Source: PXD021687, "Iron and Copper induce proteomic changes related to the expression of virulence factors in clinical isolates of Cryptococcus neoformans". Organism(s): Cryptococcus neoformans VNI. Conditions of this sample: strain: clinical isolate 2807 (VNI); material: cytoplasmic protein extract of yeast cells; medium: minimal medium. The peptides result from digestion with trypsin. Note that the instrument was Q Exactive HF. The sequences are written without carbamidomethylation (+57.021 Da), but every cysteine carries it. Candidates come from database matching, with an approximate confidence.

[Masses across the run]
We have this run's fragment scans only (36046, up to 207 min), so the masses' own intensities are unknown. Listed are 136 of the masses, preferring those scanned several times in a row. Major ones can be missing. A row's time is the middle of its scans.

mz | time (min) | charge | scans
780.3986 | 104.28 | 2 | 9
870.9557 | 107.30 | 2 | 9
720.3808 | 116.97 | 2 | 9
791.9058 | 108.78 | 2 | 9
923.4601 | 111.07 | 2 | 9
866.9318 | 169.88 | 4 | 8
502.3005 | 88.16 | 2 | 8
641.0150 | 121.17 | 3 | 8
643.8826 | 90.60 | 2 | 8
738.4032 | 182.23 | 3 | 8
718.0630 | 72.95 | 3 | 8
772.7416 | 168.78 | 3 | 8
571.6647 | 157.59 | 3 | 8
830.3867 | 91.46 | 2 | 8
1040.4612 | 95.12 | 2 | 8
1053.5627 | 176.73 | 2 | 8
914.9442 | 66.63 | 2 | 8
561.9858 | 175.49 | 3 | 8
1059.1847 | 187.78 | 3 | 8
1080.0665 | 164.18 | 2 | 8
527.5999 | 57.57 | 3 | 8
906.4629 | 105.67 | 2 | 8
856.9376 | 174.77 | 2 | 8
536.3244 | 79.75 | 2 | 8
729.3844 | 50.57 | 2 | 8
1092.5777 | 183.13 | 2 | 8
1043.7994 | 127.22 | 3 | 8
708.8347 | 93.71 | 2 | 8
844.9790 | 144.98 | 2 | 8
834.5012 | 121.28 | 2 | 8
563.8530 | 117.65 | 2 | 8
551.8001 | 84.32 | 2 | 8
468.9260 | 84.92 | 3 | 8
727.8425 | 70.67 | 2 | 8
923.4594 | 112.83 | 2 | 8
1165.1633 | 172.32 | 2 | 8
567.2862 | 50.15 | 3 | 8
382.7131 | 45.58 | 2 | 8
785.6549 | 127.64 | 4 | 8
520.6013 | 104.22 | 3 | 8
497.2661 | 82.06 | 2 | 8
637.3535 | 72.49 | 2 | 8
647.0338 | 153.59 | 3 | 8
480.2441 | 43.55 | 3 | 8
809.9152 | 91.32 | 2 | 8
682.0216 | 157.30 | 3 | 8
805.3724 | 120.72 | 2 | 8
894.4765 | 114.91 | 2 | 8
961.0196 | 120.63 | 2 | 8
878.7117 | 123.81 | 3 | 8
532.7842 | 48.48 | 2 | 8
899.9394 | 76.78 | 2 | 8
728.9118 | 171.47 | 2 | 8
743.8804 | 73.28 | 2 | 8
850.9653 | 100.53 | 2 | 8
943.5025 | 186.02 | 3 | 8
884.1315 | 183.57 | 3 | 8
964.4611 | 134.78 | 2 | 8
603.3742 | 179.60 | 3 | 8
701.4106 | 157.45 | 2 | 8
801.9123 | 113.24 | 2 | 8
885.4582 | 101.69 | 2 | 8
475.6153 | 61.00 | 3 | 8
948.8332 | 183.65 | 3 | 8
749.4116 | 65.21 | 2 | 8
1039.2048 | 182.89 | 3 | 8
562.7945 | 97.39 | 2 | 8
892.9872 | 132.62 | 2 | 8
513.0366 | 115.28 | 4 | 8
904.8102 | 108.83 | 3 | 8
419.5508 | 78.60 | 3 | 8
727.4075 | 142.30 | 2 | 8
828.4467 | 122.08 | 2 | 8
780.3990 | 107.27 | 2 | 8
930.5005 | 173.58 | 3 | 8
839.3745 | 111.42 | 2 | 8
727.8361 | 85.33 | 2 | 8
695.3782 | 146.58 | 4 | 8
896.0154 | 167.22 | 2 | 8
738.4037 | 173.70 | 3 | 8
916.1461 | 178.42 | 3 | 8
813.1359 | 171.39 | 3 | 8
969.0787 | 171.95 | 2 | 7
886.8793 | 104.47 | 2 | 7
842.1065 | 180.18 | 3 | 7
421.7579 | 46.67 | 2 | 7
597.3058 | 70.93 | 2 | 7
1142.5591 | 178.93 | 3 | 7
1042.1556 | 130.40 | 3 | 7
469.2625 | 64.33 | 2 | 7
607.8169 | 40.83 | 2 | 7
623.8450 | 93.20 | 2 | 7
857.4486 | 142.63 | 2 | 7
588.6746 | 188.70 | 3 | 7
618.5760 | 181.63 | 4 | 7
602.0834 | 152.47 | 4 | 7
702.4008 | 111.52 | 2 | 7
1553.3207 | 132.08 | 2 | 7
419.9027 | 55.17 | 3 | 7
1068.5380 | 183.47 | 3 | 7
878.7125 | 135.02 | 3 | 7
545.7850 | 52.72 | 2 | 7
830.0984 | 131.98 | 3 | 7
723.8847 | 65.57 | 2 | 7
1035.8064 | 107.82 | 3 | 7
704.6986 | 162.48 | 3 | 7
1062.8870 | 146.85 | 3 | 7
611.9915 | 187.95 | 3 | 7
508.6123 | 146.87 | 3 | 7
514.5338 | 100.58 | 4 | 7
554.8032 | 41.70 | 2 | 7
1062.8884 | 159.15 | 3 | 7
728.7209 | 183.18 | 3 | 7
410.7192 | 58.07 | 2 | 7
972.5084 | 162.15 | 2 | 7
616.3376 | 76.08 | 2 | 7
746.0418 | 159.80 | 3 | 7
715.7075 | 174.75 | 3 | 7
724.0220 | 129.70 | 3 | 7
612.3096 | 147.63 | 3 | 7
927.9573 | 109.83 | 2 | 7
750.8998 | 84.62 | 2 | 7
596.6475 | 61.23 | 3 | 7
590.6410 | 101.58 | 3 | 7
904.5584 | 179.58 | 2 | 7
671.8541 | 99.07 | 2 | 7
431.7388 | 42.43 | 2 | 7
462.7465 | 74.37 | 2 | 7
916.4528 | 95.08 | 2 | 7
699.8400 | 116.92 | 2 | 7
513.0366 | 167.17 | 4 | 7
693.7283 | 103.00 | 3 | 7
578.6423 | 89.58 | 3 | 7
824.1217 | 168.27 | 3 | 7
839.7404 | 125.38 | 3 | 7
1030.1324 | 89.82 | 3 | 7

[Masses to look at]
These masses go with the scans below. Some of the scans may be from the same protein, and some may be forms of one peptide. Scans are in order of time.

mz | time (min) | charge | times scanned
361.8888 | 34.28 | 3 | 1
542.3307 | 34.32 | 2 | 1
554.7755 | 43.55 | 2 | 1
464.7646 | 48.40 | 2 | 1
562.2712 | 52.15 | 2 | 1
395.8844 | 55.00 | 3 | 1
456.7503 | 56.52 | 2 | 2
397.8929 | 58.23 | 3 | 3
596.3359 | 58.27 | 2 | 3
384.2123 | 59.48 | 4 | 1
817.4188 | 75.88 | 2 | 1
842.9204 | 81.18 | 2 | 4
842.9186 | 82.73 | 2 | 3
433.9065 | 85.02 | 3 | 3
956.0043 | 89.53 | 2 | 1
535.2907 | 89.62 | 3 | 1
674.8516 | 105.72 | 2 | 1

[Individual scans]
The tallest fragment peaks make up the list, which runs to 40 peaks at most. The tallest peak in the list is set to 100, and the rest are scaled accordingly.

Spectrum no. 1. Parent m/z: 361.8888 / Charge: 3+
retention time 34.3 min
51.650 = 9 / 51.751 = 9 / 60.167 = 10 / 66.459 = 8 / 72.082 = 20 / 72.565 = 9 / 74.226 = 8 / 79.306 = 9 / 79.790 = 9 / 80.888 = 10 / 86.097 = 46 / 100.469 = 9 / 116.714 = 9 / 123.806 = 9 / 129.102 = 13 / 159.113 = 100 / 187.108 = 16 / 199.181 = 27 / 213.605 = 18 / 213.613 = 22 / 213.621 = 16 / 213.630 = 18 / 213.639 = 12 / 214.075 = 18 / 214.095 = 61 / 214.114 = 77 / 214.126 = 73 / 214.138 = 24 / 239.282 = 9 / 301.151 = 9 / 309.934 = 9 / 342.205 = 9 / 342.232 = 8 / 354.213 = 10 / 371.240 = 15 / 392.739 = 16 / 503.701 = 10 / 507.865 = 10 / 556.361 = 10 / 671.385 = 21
Annotated peaks: 371.240 (y3), 556.361 (y5), 671.385 (y6), 392.739 (y7++), 187.108 (b2), 354.213 (y3-NH3), 159.113 (a2), 301.151 (DGK internal), 342.205 (IID internal), 72.082 (V immonium), 86.097 (L/I immonium)
Best hit: SVIIDGKPVR (0.99)
Source protein: Septin ring protein (CNAG_01373, J9VMT9)

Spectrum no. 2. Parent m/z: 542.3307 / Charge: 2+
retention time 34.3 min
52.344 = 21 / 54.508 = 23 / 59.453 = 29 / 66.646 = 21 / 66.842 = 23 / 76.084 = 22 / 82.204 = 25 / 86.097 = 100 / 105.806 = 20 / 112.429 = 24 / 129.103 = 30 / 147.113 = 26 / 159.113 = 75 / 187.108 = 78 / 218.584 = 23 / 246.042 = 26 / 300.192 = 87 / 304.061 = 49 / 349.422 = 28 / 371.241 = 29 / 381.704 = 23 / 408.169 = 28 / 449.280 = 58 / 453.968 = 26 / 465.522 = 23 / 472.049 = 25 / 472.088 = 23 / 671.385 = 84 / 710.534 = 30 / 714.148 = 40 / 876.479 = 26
The same neutral mass as scan 1, at another charge and at about the same time. The peaks in common include scan 1's b2, y3 and y6.
Annotated peaks: 371.241 (y3), 671.385 (y6), 449.280 (y8++), 187.108 (b2), 300.192 (b3), 159.113 (a2), 86.097 (L/I immonium)
Best hit: SVIIDGKPVR (0.90)
Source protein: Septin ring protein (CNAG_01373, J9VMT9)

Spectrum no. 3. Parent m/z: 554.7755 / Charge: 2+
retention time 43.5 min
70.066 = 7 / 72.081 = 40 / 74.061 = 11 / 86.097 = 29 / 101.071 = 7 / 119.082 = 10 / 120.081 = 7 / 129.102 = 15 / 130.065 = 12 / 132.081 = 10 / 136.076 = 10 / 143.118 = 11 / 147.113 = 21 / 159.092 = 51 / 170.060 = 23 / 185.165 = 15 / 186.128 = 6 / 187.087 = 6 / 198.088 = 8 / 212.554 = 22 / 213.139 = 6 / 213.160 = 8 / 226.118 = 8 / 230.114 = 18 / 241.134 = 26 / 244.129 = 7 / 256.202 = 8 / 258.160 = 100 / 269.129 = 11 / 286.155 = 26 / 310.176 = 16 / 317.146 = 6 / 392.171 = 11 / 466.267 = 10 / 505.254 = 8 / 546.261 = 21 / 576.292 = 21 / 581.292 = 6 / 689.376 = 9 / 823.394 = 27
Annotated peaks: 147.113 (y1), 310.176 (y2), 466.267 (y4), 581.292 (y5), 823.394 (y7), 286.155 (b2), 129.102 (y1-H2O), 258.160 (a2), 546.261 (parent-NH3++), 72.081 (V immonium), 101.071 (Q immonium), 136.076 (Y immonium), 159.092 (W immonium)
Best hit: WVNQDGVYK (0.99)
Source protein: Ribosomal protein L15 (CNAG_01486, J9VTA9)

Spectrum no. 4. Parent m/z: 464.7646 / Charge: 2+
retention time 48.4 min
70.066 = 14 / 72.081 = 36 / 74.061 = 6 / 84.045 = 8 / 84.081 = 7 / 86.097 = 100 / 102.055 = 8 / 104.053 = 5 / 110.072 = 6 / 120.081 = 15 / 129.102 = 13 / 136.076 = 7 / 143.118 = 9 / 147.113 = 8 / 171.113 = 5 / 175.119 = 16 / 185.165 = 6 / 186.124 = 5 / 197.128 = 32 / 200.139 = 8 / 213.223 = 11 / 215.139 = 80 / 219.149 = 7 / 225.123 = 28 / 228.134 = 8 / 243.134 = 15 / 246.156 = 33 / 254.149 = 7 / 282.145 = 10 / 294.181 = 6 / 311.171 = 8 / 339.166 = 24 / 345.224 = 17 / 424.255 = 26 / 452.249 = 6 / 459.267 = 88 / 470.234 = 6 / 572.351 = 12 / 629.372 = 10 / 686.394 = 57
Annotated peaks: 175.119 (y1), 246.156 (y2), 345.224 (y3), 459.267 (y4), 572.351 (y5), 629.372 (y6), 686.394 (y7), 243.134 (b2), 225.123 (b2-H2O), 282.145 (b3-H2O), 339.166 (b4-H2O), 452.249 (b5-H2O), 102.055 (a1), 215.139 (a2), 143.118 (LG-CO internal), 171.113 (LG internal), 200.139 (IN-CO internal), 228.134 (IN internal), 72.081 (V immonium), 84.045 (E-H2O immonium), 86.097 (L/I immonium)
Best hit: ELGGINVAR (0.99)
Source protein: NADH dehydrogenase (Ubiquinone) 1 beta subcomplex 8 (CNAG_00329, J9VEL3)

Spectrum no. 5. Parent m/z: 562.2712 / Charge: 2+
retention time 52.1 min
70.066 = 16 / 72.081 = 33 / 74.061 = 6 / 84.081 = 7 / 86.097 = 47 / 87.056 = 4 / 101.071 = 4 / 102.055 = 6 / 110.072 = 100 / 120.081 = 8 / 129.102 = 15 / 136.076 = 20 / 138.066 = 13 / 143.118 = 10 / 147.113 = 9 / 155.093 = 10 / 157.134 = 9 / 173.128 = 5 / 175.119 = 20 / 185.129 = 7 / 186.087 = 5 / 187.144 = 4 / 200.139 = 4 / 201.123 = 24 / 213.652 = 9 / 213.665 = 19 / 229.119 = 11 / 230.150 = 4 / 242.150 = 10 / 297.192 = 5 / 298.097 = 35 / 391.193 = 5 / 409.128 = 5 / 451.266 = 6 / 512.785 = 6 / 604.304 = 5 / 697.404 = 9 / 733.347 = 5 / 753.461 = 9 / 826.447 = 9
Annotated peaks: 175.119 (y1), 451.266 (y3), 697.404 (y5), 826.447 (y6), 298.097 (b2), 409.128 (b3-H2O), 72.081 (V immonium), 86.097 (L/I immonium), 102.055 (E immonium), 110.072 (H immonium), 120.081 (F immonium), 136.076 (Y immonium)
Best hit: HCEFVYLR (0.99)
Source protein: Septin ring protein (CNAG_01373, J9VMT9)

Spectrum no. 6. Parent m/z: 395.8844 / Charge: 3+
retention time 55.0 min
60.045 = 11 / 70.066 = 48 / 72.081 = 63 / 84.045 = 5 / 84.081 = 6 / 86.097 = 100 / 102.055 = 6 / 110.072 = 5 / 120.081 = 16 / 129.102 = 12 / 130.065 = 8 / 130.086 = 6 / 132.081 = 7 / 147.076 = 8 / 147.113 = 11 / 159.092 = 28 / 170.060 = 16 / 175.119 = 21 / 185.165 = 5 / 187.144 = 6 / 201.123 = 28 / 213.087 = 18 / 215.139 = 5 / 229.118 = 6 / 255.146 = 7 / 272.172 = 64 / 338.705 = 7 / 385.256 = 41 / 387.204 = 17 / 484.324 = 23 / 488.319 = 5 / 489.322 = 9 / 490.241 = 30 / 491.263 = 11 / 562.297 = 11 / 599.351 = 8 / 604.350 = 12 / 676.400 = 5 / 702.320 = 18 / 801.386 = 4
Annotated peaks: 175.119 (y1), 272.172 (y2), 385.256 (y3), 484.324 (y4), 599.351 (y5), 490.241 (b4), 702.320 (b6), 801.386 (b7), 255.146 (y2-NH3), 213.087 (PD internal), 70.066 (P immonium), 72.081 (V immonium), 84.045 (E-H2O immonium), 86.097 (L/I immonium), 102.055 (E immonium), 120.081 (F immonium)
Best hit: GRFEPDVLPR (0.99)
Source protein: Septin ring protein (CNAG_01373, J9VMT9)

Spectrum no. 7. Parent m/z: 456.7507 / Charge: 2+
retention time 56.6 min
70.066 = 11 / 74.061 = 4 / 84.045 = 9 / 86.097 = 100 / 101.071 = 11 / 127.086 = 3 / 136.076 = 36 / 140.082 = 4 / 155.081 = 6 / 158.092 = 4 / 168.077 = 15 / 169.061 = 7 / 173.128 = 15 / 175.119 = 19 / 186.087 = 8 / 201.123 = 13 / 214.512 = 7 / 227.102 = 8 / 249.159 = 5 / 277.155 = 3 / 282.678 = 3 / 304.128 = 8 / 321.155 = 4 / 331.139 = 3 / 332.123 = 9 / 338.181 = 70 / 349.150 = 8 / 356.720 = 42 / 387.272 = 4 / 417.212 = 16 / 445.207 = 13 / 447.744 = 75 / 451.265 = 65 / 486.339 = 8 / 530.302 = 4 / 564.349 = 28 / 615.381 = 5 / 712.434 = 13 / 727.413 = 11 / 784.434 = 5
Annotated peaks: 175.119 (y1), 338.181 (y2), 451.265 (y3), 564.349 (y4), 282.678 (y4++), 727.413 (y5), 784.434 (y6), 186.087 (b2), 349.150 (b3), 168.077 (b2-H2O), 169.061 (b2-NH3), 331.139 (b3-H2O), 332.123 (b3-NH3), 445.207 (b4-NH3), 101.071 (a1), 158.092 (a2), 321.155 (a3), 447.744 (parent-H2O++), 249.159 (YL-CO internal), 277.155 (YL internal), 84.045 (Q-NH3 immonium), 86.097 (L/I immonium), 136.076 (Y immonium)
Best hit: QGYLIYR (0.99)
Source protein: Ribosomal protein L15 (CNAG_01486, J9VTA9)

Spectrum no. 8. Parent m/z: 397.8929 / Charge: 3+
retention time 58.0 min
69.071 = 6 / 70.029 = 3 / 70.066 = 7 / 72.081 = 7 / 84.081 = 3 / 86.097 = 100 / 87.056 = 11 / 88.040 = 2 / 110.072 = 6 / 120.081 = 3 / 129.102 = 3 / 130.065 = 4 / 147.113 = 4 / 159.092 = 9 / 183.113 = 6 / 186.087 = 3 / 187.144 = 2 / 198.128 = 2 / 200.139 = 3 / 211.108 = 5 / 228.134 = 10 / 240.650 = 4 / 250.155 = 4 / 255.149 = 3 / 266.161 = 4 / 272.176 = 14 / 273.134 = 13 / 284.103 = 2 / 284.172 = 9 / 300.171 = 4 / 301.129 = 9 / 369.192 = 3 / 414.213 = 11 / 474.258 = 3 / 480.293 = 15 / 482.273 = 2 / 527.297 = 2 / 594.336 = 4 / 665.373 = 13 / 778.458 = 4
Annotated peaks: 147.113 (y1), 284.172 (y2), 480.293 (y4), 240.650 (y4++), 594.336 (y5), 665.373 (y6), 778.458 (y7), 228.134 (b2), 414.213 (b3), 527.297 (b4), 129.102 (y1-H2O), 266.161 (y2-H2O), 474.258 (y8-NH3++), 211.108 (b2-NH3), 200.139 (a2), 186.087 (AN internal), 272.176 (WI-CO internal), 273.134 (NW-CO internal), 300.171 (WI internal), 301.129 (NW internal), 70.066 (P immonium), 72.081 (V immonium), 84.081 (K-NH3 immonium), 86.097 (L/I immonium), 87.056 (N immonium), 110.072 (H immonium), 159.092 (W immonium)
Best hit: INWIANPVHK (0.99)
Source protein: Ribosomal protein L15 (CNAG_01486, J9VTA9)

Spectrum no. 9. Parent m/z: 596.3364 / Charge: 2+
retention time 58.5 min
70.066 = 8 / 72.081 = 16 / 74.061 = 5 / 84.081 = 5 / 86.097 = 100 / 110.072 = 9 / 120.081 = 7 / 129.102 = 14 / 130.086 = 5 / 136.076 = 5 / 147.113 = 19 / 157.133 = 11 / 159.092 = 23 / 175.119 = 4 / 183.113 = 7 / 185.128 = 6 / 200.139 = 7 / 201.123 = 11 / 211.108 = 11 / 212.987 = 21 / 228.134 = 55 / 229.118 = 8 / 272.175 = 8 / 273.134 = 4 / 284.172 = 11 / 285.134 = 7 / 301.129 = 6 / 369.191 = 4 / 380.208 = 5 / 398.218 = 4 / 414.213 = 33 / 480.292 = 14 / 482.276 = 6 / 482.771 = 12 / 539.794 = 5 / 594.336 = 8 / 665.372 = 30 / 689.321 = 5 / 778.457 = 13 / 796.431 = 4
Same neutral mass as scan 8, in a different charge state and at about the same time. Recurring here: that scan's b2, b3, y1, y2, y4, y5, y6 and y7.
Annotated peaks: 147.113 (y1), 284.172 (y2), 480.292 (y4), 594.336 (y5), 665.372 (y6), 778.457 (y7), 482.771 (y8++), 539.794 (y9++), 228.134 (b2), 414.213 (b3), 129.102 (y1-H2O), 130.086 (y1-NH3), 211.108 (b2-NH3), 200.139 (a2), 157.133 (IA-CO internal), 185.128 (IA internal), 273.134 (NW-CO internal), 301.129 (NW internal), 70.066 (P immonium), 72.081 (V immonium), 84.081 (K-NH3 immonium), 86.097 (L/I immonium), 110.072 (H immonium), 159.092 (W immonium)
Best hit: INWIANPVHK (0.99)
Source protein: Ribosomal protein L15 (CNAG_01486, J9VTA9)

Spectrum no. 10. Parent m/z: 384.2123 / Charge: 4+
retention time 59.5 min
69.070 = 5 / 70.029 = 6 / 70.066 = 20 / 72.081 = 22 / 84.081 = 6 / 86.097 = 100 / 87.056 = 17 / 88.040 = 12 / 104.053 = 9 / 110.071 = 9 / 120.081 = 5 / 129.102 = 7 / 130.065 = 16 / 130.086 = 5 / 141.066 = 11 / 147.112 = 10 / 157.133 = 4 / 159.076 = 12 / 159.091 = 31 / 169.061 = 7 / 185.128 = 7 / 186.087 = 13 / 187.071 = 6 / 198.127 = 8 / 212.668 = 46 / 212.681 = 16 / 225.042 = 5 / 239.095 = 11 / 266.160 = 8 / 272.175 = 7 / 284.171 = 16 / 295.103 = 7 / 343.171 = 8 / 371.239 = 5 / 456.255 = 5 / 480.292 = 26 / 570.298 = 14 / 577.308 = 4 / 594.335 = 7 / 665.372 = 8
Relative to scan 9, the neutral mass is about 342.16 Da heavier. The peaks in common include that scan's y1, y2, y4, y5 and y6. Moved by the same mass: that scan's b2 to 570.298 (b5 here).
Annotated peaks: 147.112 (y1), 284.171 (y2), 480.292 (y4), 594.335 (y5), 665.372 (y6), 187.071 (b2), 343.171 (b3), 456.255 (b4), 570.298 (b5), 129.102 (y1-H2O), 130.086 (y1-NH3), 266.160 (y2-H2O), 577.308 (y5-NH3), 169.061 (b2-H2O), 88.040 (a1), 159.076 (a2), 157.133 (IA-CO internal), 185.128 (IA internal), 186.087 (AN internal), 70.066 (P immonium), 72.081 (V immonium), 84.081 (K-NH3 immonium), 86.097 (L/I immonium), 87.056 (N immonium), 110.071 (H immonium), 159.091 (W immonium)
Best hit: DARINWIANPVHK (0.99)
Source protein: Ribosomal protein L15 (CNAG_01486, J9VTA9)

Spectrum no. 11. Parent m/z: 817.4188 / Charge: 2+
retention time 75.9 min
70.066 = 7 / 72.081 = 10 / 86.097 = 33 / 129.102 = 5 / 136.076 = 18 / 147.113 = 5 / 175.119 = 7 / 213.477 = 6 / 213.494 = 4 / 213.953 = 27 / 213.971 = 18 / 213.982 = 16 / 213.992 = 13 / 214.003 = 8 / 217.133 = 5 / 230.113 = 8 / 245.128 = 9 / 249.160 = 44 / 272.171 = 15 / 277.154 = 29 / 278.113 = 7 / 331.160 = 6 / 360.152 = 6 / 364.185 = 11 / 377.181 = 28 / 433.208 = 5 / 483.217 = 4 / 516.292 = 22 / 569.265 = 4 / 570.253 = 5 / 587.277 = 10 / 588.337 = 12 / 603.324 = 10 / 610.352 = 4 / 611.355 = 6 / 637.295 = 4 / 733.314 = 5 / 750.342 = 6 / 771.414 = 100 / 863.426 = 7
Annotated peaks: 175.119 (y1), 272.171 (y2), 516.292 (y4), 603.324 (y5), 771.414 (y7), 277.154 (b2), 364.185 (b3), 750.342 (b7), 863.426 (b8), 433.208 (b4-H2O), 733.314 (b7-NH3), 249.160 (a2), 217.133 (PF-CO internal), 245.128 (PF internal), 360.152 (SSGQ internal), 70.066 (P immonium), 86.097 (L/I immonium), 136.076 (Y immonium)
Best hit: LYSSGQNIPASPFPR (0.99)
Source protein: Uncharacterized protein (CNAG_01149, J9VNK4)

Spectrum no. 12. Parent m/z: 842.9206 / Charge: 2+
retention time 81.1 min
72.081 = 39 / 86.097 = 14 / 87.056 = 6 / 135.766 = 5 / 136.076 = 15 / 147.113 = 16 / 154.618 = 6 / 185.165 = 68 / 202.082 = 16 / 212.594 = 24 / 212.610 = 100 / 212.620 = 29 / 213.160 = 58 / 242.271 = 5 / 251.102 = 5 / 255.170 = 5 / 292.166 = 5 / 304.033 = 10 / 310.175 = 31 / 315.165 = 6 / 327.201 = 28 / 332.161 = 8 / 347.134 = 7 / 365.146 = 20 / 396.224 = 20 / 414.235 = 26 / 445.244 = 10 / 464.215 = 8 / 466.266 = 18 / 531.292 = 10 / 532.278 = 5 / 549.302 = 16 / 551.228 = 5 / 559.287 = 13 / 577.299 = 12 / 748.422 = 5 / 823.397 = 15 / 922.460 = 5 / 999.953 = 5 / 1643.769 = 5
Compared with scan 3, the neutral mass is about 576.29 Da heavier. Recurring here: scan 3's y1, y2, y4 and y7.
Annotated peaks: 147.113 (y1), 310.175 (y2), 466.266 (y4), 823.397 (y7), 922.460 (y8), 213.160 (b2), 327.201 (b3), 414.235 (b4), 577.299 (b5), 292.166 (y2-H2O), 396.224 (b4-H2O), 559.287 (b5-H2O), 185.165 (a2), 549.302 (a5), 202.082 (NS internal), 251.102 (SY internal), 315.165 (LNS internal), 347.134 (NSY-H2O internal), 365.146 (NSY internal), 551.228 (NSYW internal), 72.081 (V immonium), 86.097 (L/I immonium), 87.056 (N immonium), 136.076 (Y immonium)
Best hit: VLNSYWVNQDGVYK (0.99)
Source protein: Ribosomal protein L15 (CNAG_01486, J9VTA9)

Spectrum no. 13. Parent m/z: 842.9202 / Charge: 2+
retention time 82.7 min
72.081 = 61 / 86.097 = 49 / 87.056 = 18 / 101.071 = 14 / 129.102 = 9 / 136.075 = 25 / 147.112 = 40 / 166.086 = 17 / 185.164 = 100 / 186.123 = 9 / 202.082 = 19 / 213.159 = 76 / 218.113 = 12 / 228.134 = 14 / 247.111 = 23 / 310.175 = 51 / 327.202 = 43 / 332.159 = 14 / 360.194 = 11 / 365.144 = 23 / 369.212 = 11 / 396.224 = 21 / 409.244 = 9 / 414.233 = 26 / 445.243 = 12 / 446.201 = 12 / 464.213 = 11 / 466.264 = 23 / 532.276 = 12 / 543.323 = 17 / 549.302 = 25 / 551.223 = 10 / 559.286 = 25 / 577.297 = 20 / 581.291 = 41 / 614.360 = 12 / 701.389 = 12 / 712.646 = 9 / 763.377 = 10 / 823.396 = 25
The same precursor as scan 12, but 2 min later. Shared peaks include scan 12's b2, b3, b4, b5, y1, y2, y4 and y7.
Annotated peaks: 147.112 (y1), 310.175 (y2), 409.244 (y3), 466.264 (y4), 581.291 (y5), 823.396 (y7), 213.159 (b2), 327.202 (b3), 414.233 (b4), 577.297 (b5), 763.377 (b6), 129.102 (y1-H2O), 396.224 (b4-H2O), 559.286 (b5-H2O), 185.164 (a2), 549.302 (a5), 202.082 (NS internal), 228.134 (LN internal), 365.144 (NSY internal), 551.223 (NSYW internal), 72.081 (V immonium), 86.097 (L/I immonium), 87.056 (N immonium), 101.071 (Q immonium), 136.075 (Y immonium)
Best hit: VLNSYWVNQDGVYK (0.99)
Source protein: Ribosomal protein L15 (CNAG_01486, J9VTA9)
Probably mixed in: VM(ox)LGATNPLASAPGTIR, charge 2, m/z 842.96; its peaks: 247.111 (b2), 360.194 (b3), 543.323 (y5), 614.360 (y6), 701.389 (y7)

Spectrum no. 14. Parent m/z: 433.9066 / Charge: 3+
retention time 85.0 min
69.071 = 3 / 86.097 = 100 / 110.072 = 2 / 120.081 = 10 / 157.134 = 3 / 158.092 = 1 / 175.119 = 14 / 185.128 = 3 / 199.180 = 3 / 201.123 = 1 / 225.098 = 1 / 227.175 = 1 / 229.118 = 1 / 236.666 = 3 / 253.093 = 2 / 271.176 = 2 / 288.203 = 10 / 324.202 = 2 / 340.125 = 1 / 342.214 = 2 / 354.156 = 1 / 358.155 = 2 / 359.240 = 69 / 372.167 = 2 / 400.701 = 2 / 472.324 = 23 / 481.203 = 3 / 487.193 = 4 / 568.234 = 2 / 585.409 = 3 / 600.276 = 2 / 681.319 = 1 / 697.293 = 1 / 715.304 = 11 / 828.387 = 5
Annotated peaks: 175.119 (y1), 288.203 (y2), 359.240 (y3), 158.092 (y1-NH3), 271.176 (y2-NH3), 342.214 (y3-NH3), 157.134 (AL-CO internal), 185.128 (AL internal), 86.097 (L/I immonium), 120.081 (F immonium)
Best hit: (ac)-PAPVSQTFAALR (0.30) / something else (0.70)
Source protein: Ribosomal protein/NADH dehydrogenase domain-containing protein (CNAG_02033, J9VQU9), if the peptide is right

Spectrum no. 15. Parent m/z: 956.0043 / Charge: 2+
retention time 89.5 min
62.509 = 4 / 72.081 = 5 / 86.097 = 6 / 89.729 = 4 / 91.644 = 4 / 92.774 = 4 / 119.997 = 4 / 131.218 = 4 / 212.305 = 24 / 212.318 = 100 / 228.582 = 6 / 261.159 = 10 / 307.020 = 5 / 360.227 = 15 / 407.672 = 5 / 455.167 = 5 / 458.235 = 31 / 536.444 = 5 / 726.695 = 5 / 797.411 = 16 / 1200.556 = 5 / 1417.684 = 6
Annotated peaks: 458.235 (y4), 797.411 (y7), 261.159 (b2), 360.227 (b3), 72.081 (V immonium), 86.097 (L/I immonium)
Best hit: IFVVGGEANQVPLEPGER (0.60) / something else (0.40)
Source protein: Uncharacterized protein (CNAG_01149, J9VNK4), if the peptide is right

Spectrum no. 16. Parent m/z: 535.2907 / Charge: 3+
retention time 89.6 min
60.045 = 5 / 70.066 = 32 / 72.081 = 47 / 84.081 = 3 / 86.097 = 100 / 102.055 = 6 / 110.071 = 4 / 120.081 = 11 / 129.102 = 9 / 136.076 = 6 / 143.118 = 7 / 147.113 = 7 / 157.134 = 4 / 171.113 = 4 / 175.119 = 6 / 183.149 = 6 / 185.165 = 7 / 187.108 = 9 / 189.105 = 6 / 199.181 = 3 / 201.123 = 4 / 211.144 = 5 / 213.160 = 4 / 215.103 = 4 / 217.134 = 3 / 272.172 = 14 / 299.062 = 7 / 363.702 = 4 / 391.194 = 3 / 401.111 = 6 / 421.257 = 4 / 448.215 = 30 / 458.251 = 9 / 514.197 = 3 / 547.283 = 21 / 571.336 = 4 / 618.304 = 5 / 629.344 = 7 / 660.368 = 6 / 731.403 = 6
Annotated peaks: 175.119 (y1), 391.194 (y3), 448.215 (y4), 547.283 (y5), 660.368 (y6), 731.403 (y7), 629.344 (b5), 363.702 (b6++), 120.081 (b2-NH3++), 183.149 (LP-CO internal), 185.165 (IV-CO internal), 211.144 (LP internal), 213.160 (IV internal), 60.045 (S immonium), 70.066 (P immonium), 72.081 (V immonium), 86.097 (L/I immonium), 102.055 (E immonium)
Best hit: VREMLPFAIVGSER (0.99)
Source protein: Septin ring protein (CNAG_01373, J9VMT9)

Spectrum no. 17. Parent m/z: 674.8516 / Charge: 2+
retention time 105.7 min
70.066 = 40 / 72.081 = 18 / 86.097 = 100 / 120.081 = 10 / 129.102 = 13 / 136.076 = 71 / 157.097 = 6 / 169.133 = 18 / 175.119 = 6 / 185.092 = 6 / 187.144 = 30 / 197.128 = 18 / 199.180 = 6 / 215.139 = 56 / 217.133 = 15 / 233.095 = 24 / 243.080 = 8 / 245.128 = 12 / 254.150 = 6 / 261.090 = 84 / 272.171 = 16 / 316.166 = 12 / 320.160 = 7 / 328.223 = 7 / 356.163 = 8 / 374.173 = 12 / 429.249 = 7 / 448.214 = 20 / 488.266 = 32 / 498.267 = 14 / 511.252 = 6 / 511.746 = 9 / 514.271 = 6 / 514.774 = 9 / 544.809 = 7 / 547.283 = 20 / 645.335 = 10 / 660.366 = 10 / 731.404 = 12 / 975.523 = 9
Compared with scan 16, this peptide measures about 255.16 Da lighter. Recurring here: scan 16's y1, y4, y5, y6 and y7. Moved by the same mass: that scan's b5 to 374.173 (b3 here).
Annotated peaks: 175.119 (y1), 448.214 (y4), 547.283 (y5), 660.366 (y6), 731.404 (y7), 975.523 (y9), 488.266 (y9++), 544.809 (y10++), 261.090 (b2), 374.173 (b3), 243.080 (b2-H2O), 356.163 (b3-H2O), 233.095 (a2), 129.102 (VG-CO internal), 157.097 (VG internal), 217.133 (PF-CO internal), 245.128 (PF internal), 316.166 (PFA internal), 429.249 (LPFA internal), 70.066 (P immonium), 72.081 (V immonium), 86.097 (L/I immonium), 120.081 (F immonium)
Best hit: EMLPFAIVGSER (0.99)
Source protein: Septin ring protein (CNAG_01373, J9VMT9)

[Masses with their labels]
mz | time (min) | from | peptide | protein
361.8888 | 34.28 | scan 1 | SVIIDGKPVR | Septin ring protein (J9VMT9)
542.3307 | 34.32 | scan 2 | SVIIDGKPVR | Septin ring protein (J9VMT9)
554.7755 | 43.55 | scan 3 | WVNQDGVYK | Ribosomal protein L15 (J9VTA9)
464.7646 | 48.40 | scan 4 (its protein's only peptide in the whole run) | ELGGINVAR | NADH dehydrogenase (Ubiquinone) 1 beta subcomplex 8 (J9VEL3) (rests on one peptide)
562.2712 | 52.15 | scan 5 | HCEFVYLR | Septin ring protein (J9VMT9)
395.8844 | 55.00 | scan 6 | GRFEPDVLPR | Septin ring protein (J9VMT9)
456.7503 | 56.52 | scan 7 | QGYLIYR | Ribosomal protein L15 (J9VTA9)
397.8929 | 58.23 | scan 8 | INWIANPVHK | Ribosomal protein L15 (J9VTA9)
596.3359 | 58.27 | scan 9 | INWIANPVHK | Ribosomal protein L15 (J9VTA9)
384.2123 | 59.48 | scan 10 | DARINWIANPVHK | Ribosomal protein L15 (J9VTA9)
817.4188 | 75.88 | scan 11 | LYSSGQNIPASPFPR | Uncharacterized protein (J9VNK4)
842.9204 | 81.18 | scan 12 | VLNSYWVNQDGVYK | Ribosomal protein L15 (J9VTA9)
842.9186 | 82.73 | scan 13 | VLNSYWVNQDGVYK | Ribosomal protein L15 (J9VTA9)
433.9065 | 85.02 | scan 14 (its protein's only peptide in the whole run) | (ac)-PAPVSQTFAALR (only a guess) | Ribosomal protein/NADH dehydrogenase domain-containing protein (J9VQU9), if the peptide is right (rests on one peptide)
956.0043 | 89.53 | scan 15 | IFVVGGEANQVPLEPGER (uncertain) | Uncharacterized protein (J9VNK4), if the peptide is right
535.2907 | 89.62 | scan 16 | VREMLPFAIVGSER | Septin ring protein (J9VMT9)
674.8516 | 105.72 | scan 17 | EMLPFAIVGSER | Septin ring protein (J9VMT9)

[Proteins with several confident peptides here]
- Scans 1, 2, 5, 6, 16 and 17: 5 peptides of Septin ring protein (CNAG_01373, J9VMT9). These scans cover residues 67-76, 230-253 and 269-276 of its 322 residues.
- Scans 3, 7, 8, 9, 10, 12 and 13: 5 peptides of Ribosomal protein L15 (CNAG_01486, J9VTA9). These scans cover residues 57-63, 115-128 and 145-157 of its 201 residues.